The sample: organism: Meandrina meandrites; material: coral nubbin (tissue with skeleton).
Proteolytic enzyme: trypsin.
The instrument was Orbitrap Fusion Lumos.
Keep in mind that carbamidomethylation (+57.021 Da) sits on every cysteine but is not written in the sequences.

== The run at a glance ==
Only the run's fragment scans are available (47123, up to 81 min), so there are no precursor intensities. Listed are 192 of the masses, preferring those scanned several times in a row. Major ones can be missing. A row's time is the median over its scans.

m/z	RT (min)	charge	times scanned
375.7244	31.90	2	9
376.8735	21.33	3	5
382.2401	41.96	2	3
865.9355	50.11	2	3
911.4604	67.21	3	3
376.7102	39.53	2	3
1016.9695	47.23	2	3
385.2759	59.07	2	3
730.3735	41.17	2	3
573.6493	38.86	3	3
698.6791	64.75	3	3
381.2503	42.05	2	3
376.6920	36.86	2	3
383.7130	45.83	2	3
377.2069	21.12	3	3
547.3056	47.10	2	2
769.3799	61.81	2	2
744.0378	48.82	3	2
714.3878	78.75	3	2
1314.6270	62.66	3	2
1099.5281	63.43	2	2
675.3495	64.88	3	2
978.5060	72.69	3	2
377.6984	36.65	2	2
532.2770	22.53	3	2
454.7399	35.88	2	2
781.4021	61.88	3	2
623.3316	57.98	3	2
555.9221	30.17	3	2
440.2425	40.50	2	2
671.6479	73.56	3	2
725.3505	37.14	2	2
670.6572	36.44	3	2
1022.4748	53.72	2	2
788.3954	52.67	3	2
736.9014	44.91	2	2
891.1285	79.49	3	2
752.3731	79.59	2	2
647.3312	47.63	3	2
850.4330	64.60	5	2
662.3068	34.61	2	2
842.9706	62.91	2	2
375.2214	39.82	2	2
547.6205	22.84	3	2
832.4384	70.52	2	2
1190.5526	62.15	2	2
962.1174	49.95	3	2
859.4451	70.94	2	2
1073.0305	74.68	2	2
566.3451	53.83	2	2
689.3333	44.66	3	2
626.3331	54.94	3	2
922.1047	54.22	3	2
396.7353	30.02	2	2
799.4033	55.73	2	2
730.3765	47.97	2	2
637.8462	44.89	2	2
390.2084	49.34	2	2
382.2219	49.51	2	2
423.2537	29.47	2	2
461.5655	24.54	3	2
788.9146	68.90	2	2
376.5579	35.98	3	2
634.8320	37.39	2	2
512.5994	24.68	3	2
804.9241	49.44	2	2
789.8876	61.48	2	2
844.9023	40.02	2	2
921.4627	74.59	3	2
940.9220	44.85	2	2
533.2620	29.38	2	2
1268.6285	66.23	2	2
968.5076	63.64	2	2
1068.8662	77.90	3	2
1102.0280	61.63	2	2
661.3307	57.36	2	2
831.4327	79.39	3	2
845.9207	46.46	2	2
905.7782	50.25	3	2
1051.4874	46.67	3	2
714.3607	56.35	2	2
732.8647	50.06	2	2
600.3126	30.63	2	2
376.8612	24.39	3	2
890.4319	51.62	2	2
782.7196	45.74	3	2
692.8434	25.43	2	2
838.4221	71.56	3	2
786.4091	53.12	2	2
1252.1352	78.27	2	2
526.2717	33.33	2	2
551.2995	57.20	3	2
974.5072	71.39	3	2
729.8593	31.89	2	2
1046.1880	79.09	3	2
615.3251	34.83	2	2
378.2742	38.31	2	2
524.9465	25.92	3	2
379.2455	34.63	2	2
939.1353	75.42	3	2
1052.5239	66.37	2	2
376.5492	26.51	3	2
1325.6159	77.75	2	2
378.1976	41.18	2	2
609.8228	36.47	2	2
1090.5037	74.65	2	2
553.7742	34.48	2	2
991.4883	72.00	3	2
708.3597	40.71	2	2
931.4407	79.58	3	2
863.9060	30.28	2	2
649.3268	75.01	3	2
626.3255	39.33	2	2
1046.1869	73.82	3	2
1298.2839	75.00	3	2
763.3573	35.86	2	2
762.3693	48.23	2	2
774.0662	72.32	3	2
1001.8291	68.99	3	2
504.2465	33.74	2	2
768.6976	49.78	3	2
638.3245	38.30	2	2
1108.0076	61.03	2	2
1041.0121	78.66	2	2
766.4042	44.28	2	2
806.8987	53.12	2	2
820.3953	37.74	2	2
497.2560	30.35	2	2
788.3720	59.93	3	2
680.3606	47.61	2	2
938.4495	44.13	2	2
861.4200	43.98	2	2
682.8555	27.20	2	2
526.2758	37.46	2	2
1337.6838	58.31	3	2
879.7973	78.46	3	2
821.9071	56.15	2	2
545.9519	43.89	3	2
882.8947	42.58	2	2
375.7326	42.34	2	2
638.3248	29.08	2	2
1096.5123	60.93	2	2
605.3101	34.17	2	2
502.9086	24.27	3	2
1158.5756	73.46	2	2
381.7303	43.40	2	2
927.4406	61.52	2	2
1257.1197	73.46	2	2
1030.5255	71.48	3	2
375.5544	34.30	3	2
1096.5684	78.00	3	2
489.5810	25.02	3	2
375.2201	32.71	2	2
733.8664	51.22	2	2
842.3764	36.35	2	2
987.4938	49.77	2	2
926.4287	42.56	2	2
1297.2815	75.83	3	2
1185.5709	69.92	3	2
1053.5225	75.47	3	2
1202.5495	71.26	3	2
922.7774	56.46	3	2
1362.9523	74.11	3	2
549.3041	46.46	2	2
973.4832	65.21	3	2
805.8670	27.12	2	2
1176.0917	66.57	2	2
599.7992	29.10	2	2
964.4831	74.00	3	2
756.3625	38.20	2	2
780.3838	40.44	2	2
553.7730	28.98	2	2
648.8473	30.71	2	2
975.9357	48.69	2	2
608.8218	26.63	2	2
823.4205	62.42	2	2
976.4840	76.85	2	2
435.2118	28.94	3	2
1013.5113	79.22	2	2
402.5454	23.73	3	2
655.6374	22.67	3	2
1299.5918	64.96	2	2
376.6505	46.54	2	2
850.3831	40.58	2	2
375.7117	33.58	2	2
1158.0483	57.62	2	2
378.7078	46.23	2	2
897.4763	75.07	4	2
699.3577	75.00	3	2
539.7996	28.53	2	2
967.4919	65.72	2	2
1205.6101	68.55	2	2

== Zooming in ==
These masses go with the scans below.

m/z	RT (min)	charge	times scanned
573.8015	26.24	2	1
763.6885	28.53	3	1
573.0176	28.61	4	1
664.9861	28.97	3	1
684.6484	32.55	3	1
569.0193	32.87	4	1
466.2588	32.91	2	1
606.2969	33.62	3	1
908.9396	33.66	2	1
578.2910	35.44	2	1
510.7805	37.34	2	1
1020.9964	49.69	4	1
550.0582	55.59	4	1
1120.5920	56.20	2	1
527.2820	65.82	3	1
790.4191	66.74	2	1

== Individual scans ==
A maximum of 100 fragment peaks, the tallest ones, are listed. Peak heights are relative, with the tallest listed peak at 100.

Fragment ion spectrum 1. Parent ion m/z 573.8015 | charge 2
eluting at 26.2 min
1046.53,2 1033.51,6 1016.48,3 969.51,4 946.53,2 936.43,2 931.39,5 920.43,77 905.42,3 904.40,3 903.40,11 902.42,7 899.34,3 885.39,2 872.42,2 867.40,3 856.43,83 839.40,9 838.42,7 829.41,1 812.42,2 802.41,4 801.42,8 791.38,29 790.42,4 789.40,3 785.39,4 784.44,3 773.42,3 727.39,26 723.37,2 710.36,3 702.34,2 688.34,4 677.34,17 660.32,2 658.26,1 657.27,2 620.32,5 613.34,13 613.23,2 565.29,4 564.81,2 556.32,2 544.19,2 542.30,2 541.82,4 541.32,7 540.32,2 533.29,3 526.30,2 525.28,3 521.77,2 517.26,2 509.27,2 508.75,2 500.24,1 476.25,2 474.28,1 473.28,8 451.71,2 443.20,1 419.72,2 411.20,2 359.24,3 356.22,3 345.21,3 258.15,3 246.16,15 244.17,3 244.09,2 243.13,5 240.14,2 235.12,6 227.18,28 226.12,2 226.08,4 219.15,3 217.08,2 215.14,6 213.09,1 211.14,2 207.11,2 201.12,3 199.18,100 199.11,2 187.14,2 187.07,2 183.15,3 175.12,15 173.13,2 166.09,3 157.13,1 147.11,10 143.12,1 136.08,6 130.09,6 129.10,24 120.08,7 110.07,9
Putative IDs: {"LIENGM[Oxidation]NIAR": "99%"}
Ion assignments: y1 (175.12), y2 (246.16), y3 (359.24), y4 (473.28), y5 (620.32), y6 (677.34), y7 (791.38), y8 (920.43), y9 (1033.51), y9^2 (517.26), b2 (227.18), b3 (356.22), y5-CH4SO (556.32), y6-CH4SO (613.34), y7-CH4SO (727.39), y8-CH4SO (856.43), y8-H2O (902.42), y8-NH3 (903.40), y8-H2O^2 (451.71), y9-CH4SO (969.51), y9-NH3 (1016.48), y9-NH3^2 (508.75), b5-H2O (509.27), a2 (199.18), precursor-NH3^2 (565.29), internal IE-CO (215.14), internal EN-H2O (226.08), internal IE (243.13), internal EN (244.09)

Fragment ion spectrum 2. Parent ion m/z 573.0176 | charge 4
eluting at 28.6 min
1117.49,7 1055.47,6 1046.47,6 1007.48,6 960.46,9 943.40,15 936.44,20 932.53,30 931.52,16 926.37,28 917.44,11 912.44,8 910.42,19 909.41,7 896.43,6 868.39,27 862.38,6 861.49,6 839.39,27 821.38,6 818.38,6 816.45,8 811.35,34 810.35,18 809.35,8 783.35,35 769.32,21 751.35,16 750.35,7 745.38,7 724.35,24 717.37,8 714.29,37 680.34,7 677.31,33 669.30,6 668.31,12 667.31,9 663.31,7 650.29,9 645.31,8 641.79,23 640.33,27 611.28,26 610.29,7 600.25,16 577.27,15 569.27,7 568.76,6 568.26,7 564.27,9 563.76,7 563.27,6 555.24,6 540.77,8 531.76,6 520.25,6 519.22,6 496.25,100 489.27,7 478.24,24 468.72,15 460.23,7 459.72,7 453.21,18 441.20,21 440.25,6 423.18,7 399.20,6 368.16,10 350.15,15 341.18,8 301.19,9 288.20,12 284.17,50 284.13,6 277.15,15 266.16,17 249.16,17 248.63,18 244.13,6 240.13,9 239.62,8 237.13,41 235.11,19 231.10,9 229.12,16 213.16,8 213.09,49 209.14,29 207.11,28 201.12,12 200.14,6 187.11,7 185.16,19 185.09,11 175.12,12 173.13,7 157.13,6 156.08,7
Putative IDs: {"HVTDM[Oxidation]NPDKVEAPDLDPDHK": "99%"}
Ion assignments: y2 (284.17), y3 (399.20), y4 (496.25), y4^2 (248.63), y5 (611.28), y7 (839.39), y8 (936.44), y8^2 (468.72), y9 (1007.48), y10^2 (568.76), b2 (237.13), b4 (453.21), b5 (600.25), b6 (714.29), b7 (811.35), b8 (926.37), b10^2 (577.27), b11^2 (641.79), b12^2 (677.31), b14^2 (783.35), b18^3 (669.30), y2-H2O (266.16), y4-H2O (478.24), y4-H2O^2 (239.62), y7-H2O (821.38), y8-H2O^2 (459.72), y16-NH3^2 (910.42), b6-CH4SO (650.29), b8-CH4SO (862.38), b9-NH3^2 (519.22), b10-H2O^2 (568.26), b12-H2O^2 (668.31), a2 (209.14), internal VT-CO (173.13), internal PD-CO (185.09), internal VT (201.12), internal PD (213.09), internal VE (229.12), internal DK (244.13), internal APD (284.13), internal PDK (341.18), internal PDH (350.15), internal PDKV (440.25), internal PDLD (441.20), internal PDKVEA (640.33)

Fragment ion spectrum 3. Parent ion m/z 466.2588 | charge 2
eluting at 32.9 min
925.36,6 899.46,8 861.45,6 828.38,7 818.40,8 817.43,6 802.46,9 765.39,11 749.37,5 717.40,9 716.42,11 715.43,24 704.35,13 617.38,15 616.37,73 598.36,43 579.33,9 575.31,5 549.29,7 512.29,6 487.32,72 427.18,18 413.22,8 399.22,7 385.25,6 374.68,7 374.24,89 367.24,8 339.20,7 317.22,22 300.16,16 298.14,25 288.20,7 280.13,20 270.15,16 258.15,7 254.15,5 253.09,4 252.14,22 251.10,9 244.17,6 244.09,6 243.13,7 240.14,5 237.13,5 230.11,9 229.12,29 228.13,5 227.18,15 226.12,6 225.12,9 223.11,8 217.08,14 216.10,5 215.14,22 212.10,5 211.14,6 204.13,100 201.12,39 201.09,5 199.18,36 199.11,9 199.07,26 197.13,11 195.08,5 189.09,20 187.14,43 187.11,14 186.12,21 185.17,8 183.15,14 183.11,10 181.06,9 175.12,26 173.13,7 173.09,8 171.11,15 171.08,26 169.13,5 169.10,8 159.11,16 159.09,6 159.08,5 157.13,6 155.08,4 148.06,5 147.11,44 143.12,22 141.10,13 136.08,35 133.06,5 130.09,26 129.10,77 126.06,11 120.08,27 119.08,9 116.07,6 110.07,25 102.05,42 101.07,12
Putative IDs: {"ESVELGIGK": "99%"}
Ion assignments: y1 (147.11), y2 (204.13), y3 (317.22), y4 (374.24), y5 (487.32), y5^2 (244.17), y6 (616.37), y7 (715.43), y8 (802.46), b2 (217.08), y1-H2O (129.10), y1-NH3 (130.09), y2-H2O (186.12), y2-NH3 (187.11), y6-H2O (598.36), b2-H2O (199.07), b3-H2O (298.14), b4-H2O (427.18), a1 (102.05), a2 (189.09), internal GIG (228.13), internal ELG (300.16), internal VELG (399.22)

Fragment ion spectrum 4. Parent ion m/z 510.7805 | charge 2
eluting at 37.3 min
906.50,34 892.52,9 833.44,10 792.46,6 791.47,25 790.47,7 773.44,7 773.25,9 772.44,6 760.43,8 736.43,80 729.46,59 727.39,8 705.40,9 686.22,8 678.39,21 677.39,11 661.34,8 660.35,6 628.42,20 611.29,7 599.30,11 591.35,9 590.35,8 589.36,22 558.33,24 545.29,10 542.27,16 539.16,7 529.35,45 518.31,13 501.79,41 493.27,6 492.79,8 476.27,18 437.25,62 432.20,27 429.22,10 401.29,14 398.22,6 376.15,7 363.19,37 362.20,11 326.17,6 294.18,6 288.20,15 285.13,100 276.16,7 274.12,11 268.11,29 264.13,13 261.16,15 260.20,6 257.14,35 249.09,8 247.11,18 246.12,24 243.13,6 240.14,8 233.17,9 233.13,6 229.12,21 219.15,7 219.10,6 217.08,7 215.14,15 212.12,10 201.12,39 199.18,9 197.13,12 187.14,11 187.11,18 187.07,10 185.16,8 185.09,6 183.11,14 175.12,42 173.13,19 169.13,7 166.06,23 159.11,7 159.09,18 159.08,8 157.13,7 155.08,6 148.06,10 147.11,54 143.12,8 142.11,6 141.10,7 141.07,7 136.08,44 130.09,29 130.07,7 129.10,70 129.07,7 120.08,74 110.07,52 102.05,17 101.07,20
Putative IDs: {"FHFLISEK": "99%"}
Ion assignments: y1 (147.11), y2 (276.16), y3 (363.19), y4 (476.27), y5 (589.36), y6 (736.43), y7^2 (437.25), b2 (285.13), b3 (432.20), b4 (545.29), y1-H2O (129.10), y1-NH3 (130.09), b6-H2O (727.39), a2 (257.14), internal HFL (398.22), imm E (102.05), imm H (110.07), imm F (120.08)

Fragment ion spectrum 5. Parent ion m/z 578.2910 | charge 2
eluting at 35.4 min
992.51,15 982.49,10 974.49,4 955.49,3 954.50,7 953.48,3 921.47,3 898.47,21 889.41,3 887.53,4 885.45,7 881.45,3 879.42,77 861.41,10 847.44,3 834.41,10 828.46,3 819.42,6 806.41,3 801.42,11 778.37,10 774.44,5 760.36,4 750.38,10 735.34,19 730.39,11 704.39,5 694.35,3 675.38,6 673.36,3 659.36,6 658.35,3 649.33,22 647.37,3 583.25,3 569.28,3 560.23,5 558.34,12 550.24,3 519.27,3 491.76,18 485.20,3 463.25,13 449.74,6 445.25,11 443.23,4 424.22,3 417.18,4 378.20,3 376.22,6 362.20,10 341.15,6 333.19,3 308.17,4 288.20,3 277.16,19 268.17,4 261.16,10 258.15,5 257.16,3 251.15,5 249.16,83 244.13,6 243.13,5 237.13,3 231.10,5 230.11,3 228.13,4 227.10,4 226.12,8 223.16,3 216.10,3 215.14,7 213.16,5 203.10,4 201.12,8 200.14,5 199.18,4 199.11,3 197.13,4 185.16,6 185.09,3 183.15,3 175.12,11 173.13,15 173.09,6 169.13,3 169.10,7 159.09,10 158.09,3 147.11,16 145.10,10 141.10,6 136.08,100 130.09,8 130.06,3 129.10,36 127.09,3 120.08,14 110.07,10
Putative IDs: {"YLTEWTTNK": "99%"}
Ion assignments: y1 (147.11), y2 (261.16), y3 (362.20), y4 (463.25), y5 (649.33), y6 (778.37), y7 (879.42), y8 (992.51), b2 (277.16), b3 (378.20), y1-H2O (129.10), y1-NH3 (130.09), y2-NH3 (244.13), y6-H2O (760.36), y7-H2O (861.41), y8-H2O (974.49), a2 (249.16), precursor-H2O^2 (569.28), internal TT-H2O (185.09), internal LT-H2O (197.13), internal TT (203.10), internal LT (215.14), internal TN (216.10), internal TE (231.10), internal TEW (417.18), imm Y (136.08), imm W (159.09)

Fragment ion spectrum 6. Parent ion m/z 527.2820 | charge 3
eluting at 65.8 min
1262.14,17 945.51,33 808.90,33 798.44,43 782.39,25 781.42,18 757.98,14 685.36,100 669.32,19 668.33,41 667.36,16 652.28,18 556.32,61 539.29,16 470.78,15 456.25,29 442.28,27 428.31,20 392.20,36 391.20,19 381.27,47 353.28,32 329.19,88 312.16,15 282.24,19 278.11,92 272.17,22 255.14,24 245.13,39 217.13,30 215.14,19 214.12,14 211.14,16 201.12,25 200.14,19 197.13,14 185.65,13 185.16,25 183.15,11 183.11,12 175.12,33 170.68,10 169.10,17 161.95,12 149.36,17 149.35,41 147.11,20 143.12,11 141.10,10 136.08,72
Putative IDs: {"YNLPFFLENLGPR": "98%"}
Ion assignments: y1 (175.12), y2 (272.17), y3 (329.19), y4 (442.28), y5 (556.32), y6 (685.36), y7 (798.44), y8 (945.51), b2 (278.11), b3 (391.20), b6 (782.39), y2-NH3 (255.14), y3-NH3 (312.16), y5-NH3 (539.29), y6-H2O (667.36), y6-NH3 (668.33), y7-NH3 (781.42), internal LP-CO (183.15), internal LP (211.14), internal PF-CO (217.13), internal PF (245.13), internal PFF (392.20), imm Y (136.08)

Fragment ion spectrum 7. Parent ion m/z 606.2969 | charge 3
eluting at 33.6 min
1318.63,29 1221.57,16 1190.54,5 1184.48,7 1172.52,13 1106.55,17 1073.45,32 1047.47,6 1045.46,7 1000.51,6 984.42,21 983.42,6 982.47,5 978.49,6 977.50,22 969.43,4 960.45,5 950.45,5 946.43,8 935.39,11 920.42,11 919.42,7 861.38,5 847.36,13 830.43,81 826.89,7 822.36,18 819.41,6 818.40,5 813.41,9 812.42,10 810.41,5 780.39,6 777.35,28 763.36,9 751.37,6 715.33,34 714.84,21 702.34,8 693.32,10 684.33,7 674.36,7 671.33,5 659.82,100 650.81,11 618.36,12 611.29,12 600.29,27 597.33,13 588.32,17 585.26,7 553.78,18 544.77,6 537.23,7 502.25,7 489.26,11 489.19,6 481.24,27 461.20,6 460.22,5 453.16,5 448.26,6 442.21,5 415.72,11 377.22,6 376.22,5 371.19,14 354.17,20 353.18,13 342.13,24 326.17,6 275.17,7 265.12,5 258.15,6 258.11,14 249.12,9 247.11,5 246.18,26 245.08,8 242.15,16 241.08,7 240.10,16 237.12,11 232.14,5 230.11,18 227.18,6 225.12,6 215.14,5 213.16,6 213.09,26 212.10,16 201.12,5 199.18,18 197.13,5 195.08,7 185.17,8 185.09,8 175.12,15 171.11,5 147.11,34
Putative IDs: {"QELQPDEFPDRSEVK": "99%"}
Ion assignments: y1 (147.11), y2 (246.18), y5 (618.36), y7 (830.43), y7^2 (415.72), y8 (977.50), y8^2 (489.26), y9 (1106.55), y9^2 (553.78), y10 (1221.57), y10^2 (611.29), y11 (1318.63), y11^2 (659.82), y13^2 (780.39), b2 (258.11), b3 (371.19), y7-H2O (812.42), y7-NH3 (813.41), y9-H2O^2 (544.77), y11-H2O^2 (650.81), y12-H2O^2 (714.84), y12-NH3^2 (715.33), b2-H2O (240.10), b2-NH3 (241.08), b3-H2O (353.18), b3-NH3 (354.17), b4-H2O (481.24), b6-H2O (693.32), b7-H2O (822.36), b8-H2O (969.43), b13-H2O^2 (777.35), b14-H2O^2 (826.89), a2 (230.11), precursor-H2O^3 (600.29), internal PD-CO (185.09), internal PD (213.09), internal LQ (242.15), internal DE (245.08), internal PDE (342.13), internal PDEF (489.19), internal PDRSE (585.26), internal PDRSEV (684.33)

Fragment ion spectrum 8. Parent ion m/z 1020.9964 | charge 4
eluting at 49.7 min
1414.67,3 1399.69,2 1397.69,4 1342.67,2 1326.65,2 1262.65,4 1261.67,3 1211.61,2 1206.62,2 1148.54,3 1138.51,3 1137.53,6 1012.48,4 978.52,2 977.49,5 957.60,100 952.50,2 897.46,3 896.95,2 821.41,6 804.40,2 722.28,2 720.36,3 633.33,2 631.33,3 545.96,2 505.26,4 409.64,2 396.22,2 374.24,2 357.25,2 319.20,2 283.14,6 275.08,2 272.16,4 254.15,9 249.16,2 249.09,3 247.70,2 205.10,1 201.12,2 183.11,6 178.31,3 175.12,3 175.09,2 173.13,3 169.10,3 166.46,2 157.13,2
Putative IDs: {"LSAIYGGTYMLDKPIEDIKYDEN[Deamidated]GRVCGVTSQGETAK via the M+1 peak": "75%", "LSAIYGGTYMLDKPIEDIKYDENGRVCGVTSQGETAK via the M+2 peak": "15%"}
The extra dalton could be deamidation or an isotope peak.
Ion assignments (best match): y3 (319.20), y5 (505.26), y6 (633.33), y7 (720.36), y8 (821.41), y10 (977.49), y11 (1137.53), b2 (201.12), b3 (272.16), b33^3 (1211.61), b2-H2O (183.11), b3-H2O (254.15), a2 (173.13)

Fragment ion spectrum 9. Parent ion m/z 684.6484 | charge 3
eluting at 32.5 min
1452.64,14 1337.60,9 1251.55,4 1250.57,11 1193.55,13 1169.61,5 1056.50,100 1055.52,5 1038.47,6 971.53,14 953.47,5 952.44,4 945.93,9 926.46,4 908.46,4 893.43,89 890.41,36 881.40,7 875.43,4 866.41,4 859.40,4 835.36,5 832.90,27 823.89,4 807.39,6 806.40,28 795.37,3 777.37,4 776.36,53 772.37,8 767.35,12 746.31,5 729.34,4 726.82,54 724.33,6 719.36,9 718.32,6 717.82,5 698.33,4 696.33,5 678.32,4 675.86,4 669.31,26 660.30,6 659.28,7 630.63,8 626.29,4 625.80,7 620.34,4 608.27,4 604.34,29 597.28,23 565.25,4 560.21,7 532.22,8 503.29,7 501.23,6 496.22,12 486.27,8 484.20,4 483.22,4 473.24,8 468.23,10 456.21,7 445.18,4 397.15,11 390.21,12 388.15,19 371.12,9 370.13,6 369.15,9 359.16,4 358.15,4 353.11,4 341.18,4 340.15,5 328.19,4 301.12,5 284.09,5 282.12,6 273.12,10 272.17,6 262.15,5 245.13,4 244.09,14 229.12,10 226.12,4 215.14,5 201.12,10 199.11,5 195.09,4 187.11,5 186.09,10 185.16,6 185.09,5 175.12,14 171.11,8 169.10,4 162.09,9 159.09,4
Putative IDs: no confident match

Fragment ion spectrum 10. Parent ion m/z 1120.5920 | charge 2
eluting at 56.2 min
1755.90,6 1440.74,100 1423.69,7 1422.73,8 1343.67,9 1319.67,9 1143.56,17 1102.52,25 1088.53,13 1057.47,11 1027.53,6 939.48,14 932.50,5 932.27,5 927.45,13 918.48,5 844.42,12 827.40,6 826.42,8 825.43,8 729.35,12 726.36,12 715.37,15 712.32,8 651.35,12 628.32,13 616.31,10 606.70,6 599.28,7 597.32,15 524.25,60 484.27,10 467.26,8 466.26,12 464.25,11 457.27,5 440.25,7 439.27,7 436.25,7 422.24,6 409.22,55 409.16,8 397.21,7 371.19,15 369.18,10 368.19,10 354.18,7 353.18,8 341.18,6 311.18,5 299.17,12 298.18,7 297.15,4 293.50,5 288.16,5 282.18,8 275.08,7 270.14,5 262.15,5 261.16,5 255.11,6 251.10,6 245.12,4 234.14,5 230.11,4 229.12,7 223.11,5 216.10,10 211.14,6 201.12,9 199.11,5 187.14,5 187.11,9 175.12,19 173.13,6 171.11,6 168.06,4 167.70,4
Putative IDs: {"LGQSVTTIPTVGFNVETVSYK": "99%"}
Ion assignments: y3 (397.21), y5 (597.32), y6 (726.36), y7 (825.43), y8 (939.48), y10 (1143.56), y12 (1343.67), y13 (1440.74), y16 (1755.90), b2 (171.11), b3 (299.17), y13-H2O (1422.73), y13-NH3 (1423.69), b4-H2O (368.19), b4-NH3 (369.18), b5-H2O (467.26), internal SVT-H2O (270.14), internal SVT (288.16), internal PTV (298.18), internal PTVGFN (616.31)

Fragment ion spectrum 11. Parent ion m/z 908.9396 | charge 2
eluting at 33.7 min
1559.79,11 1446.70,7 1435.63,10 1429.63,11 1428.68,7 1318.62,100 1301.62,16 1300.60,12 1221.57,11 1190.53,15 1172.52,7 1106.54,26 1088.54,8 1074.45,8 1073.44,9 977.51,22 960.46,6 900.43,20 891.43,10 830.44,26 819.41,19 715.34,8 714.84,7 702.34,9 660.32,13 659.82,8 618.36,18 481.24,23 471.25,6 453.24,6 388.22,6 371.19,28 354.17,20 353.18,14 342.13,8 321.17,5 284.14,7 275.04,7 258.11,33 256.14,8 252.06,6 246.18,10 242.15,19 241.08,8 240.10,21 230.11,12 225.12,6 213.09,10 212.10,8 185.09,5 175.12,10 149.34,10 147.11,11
The same neutral mass as scan 7, at another charge and at about the same time. Recurring here: that scan's y2, y5, y7, y8, y9, y10, y11 and y11^2.
Putative IDs: {"QELQPDEFPDRSEVK": "99%"}
Ion assignments: y1 (147.11), y2 (246.18), y5 (618.36), y7 (830.44), y8 (977.51), y9 (1106.54), y10 (1221.57), y11 (1318.62), y11^2 (659.82), y12 (1446.70), y13 (1559.79), b2 (258.11), b3 (371.19), y9-H2O (1088.54), y11-NH3 (1301.62), y12-H2O (1428.68), y12-H2O^2 (714.84), y12-NH3^2 (715.34), b2-H2O (240.10), b2-NH3 (241.08), b3-H2O (353.18), b3-NH3 (354.17), b4-H2O (481.24), a2 (230.11), precursor-NH3^2 (900.43), internal PD-CO (185.09), internal PD (213.09), internal LQ (242.15), internal PDE (342.13), y11^2+i (660.32)

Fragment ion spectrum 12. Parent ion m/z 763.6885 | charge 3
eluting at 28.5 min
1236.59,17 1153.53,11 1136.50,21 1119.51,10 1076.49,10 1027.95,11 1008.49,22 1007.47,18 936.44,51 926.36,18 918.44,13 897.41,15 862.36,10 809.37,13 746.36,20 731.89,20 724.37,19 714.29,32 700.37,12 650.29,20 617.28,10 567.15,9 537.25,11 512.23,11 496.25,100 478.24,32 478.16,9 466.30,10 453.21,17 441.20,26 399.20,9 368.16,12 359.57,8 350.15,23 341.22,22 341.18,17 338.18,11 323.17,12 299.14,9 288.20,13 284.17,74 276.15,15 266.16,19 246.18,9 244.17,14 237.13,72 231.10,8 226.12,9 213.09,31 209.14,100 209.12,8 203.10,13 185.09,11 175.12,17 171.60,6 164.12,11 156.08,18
Same neutral mass as scan 2, at another charge and at about the same time. Recurring here: that scan's b4, b6, b8, y2, y3, y4, y8 and y9.
Putative IDs: {"HVTDM[Oxidation]NPDKVEAPDLDPDHK": "99%"}
Ion assignments: y2 (284.17), y3 (399.20), y4 (496.25), y6 (724.37), y8 (936.44), y9 (1007.47), y10 (1136.50), y19^2 (1076.49), b2 (237.13), b3 (338.18), b4 (453.21), b6 (714.29), b8 (926.36), b10 (1153.53), b16^2 (897.41), y2-H2O (266.16), y4-H2O (478.24), y8-H2O (918.44), y10-NH3 (1119.51), b6-CH4SO (650.29), a2 (209.14), internal PD-CO (185.09), internal PD (213.09), internal PDK (341.18), internal PDH (350.15), internal PDLD (441.20)

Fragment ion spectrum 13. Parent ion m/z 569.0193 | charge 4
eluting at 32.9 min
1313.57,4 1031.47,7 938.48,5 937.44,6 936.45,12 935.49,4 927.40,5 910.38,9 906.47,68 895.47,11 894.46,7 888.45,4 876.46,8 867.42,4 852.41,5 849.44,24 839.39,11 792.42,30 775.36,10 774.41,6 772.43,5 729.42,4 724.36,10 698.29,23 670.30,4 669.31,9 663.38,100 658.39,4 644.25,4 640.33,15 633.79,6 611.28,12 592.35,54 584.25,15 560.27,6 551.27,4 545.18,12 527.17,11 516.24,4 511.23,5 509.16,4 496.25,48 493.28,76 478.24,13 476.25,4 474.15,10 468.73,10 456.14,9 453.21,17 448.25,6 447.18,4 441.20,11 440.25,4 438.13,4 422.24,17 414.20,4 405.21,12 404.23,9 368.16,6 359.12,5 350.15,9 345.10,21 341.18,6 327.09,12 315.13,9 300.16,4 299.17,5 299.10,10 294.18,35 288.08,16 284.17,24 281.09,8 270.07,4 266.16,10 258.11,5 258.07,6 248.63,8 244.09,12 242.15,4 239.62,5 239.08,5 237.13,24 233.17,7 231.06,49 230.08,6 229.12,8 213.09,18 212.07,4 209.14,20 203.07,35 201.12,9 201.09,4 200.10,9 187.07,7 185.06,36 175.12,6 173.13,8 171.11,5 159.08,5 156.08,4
Compared with scan 2, this peptide measures about 15.99 Da lighter. The peaks in common include that scan's b4, y2, y4, y4^2, y5, y7, y8 and y8^2. Shifted by that mass, divided by the ion's charge: that scan's b5 to 584.25, b6 to 698.29, b8 to 910.38, b11^2 to 633.79, b12^2 to 669.31.
Putative IDs: {"HVTDMNPDKVEAPDLDPDHK": "99%"}
Ion assignments: y2 (284.17), y3^2 (200.10), y4 (496.25), y4^2 (248.63), y5 (611.28), y6 (724.36), y7 (839.39), y8 (936.45), y8^2 (468.73), b2 (237.13), b4 (453.21), b5 (584.25), b6 (698.29), b8 (910.38), b11^2 (633.79), b12^2 (669.31), b14^2 (775.36), y2-H2O (266.16), y4-H2O (478.24), y4-H2O^2 (239.62), b8-NH3^2 (447.18), b9-NH3^2 (511.23), b10-H2O^2 (560.27), a2 (209.14), a6 (670.30), internal VEA (300.16), internal PDK (341.18), internal PDH (350.15), internal PDKV (440.25), internal PDLD (441.20), internal PDKVEA (640.33)

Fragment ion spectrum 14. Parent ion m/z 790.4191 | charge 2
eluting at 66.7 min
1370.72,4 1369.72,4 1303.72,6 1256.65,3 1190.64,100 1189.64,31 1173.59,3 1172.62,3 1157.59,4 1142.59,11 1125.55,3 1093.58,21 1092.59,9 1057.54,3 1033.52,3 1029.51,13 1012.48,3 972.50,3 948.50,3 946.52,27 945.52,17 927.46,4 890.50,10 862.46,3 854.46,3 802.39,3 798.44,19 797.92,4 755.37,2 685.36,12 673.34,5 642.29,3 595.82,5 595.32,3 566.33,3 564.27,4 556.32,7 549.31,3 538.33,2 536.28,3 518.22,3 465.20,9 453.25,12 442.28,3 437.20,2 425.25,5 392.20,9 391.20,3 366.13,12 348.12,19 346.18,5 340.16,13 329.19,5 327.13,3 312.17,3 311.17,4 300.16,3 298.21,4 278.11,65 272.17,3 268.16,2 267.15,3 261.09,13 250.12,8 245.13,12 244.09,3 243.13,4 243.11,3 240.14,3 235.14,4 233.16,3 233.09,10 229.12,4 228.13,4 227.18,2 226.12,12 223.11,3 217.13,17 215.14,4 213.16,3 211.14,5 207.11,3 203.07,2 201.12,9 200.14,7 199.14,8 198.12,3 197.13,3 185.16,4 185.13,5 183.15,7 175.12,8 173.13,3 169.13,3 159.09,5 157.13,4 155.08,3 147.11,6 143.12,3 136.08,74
Same neutral mass as scan 6, at another charge. The peaks in common include scan 6's b3, y1, y2, y3, y4, y5, y6 and y8.
Putative IDs: {"YNLPFFLENLGPR": "99%"}
Ion assignments: y1 (175.12), y2 (272.17), y3 (329.19), y4 (442.28), y5 (556.32), y6 (685.36), y8 (945.52), y9 (1092.59), y10 (1189.64), y10^2 (595.32), b2 (278.11), b3 (391.20), y3-NH3 (312.17), y4-NH3 (425.25), y10-NH3 (1172.62), b2-NH3 (261.09), a2 (250.12), internal LGP (268.16), internal PFF (392.20), imm Y (136.08)

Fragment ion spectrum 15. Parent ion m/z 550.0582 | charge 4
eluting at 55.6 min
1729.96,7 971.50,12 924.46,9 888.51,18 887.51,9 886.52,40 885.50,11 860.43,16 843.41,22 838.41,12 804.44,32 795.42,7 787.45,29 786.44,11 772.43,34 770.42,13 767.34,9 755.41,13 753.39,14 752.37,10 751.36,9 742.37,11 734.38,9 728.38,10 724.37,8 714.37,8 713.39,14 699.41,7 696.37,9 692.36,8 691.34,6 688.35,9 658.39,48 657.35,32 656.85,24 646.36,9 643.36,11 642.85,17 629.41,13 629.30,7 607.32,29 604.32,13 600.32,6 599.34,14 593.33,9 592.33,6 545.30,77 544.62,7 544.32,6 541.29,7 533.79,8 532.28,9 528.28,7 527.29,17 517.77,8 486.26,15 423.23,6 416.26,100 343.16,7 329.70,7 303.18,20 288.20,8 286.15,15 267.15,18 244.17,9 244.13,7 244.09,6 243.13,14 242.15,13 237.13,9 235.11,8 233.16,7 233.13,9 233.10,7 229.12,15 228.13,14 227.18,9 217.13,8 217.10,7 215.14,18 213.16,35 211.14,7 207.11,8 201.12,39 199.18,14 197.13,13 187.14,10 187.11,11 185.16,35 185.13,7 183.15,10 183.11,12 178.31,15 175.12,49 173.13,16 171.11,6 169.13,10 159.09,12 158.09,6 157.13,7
Putative IDs: {"KIEDLEDKIEVLNLELQR": "99%"}
Ion assignments: y1 (175.12), y2 (303.18), y3 (416.26), y4 (545.30), y5 (658.39), y5^2 (329.70), y6 (772.43), y7 (885.50), b4 (486.26), b5 (599.34), b6 (728.38), b7 (843.41), b8 (971.50), b10^2 (607.32), b11^2 (656.85), b12^2 (713.39), b13^2 (770.42), y1-NH3 (158.09), y2-NH3 (286.15), y4-H2O (527.29), y4-NH3 (528.28), y6-NH3 (755.41), b9-H2O^2 (533.79), b11^2+i (657.35)

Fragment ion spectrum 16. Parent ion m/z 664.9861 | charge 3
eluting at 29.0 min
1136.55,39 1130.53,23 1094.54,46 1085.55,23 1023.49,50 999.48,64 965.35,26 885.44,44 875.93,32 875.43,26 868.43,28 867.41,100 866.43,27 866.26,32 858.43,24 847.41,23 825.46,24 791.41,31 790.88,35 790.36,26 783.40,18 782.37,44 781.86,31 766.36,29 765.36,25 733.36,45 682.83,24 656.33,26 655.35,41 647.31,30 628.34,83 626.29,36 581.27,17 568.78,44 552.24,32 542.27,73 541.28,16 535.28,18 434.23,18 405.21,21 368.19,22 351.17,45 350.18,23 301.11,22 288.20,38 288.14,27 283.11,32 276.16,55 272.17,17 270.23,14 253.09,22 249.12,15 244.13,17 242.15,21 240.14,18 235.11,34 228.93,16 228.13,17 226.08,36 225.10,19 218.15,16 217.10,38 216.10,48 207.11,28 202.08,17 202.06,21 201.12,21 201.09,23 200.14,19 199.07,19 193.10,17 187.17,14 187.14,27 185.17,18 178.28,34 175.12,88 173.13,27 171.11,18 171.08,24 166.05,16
Putative IDs: {"ENGLNTLDHNTELHETR": "99%"}
Ion assignments: y1 (175.12), y2 (276.16), y3 (405.21), y4 (542.27), y5 (655.35), y7 (885.44), y8 (999.48), y9 (1136.55), y9^2 (568.78), y10^2 (626.29), y11^2 (682.83), y12^2 (733.36), y15^2 (875.43), b3 (301.11), y13-NH3^2 (781.86), b2-H2O (226.08), b3-H2O (283.11), a2 (216.10), y13-NH3^2+i (782.37)

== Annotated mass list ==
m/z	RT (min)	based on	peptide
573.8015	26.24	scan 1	LIENGM[Oxidation]NIAR
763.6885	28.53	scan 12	HVTDM[Oxidation]NPDKVEAPDLDPDHK
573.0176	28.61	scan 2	HVTDM[Oxidation]NPDKVEAPDLDPDHK
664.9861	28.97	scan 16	ENGLNTLDHNTELHETR
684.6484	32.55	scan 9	no label
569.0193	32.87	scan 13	HVTDMNPDKVEAPDLDPDHK
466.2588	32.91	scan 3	ESVELGIGK
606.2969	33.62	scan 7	QELQPDEFPDRSEVK
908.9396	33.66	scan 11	QELQPDEFPDRSEVK
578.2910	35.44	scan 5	YLTEWTTNK
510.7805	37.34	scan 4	FHFLISEK
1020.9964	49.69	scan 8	LSAIYGGTYMLDKPIEDIKYDEN[Deamidated]GRVCGVTSQGETAK via the M+1 peak (uncertain)
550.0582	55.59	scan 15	KIEDLEDKIEVLNLELQR
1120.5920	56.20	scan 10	LGQSVTTIPTVGFNVETVSYK
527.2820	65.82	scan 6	YNLPFFLENLGPR
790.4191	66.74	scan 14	YNLPFFLENLGPR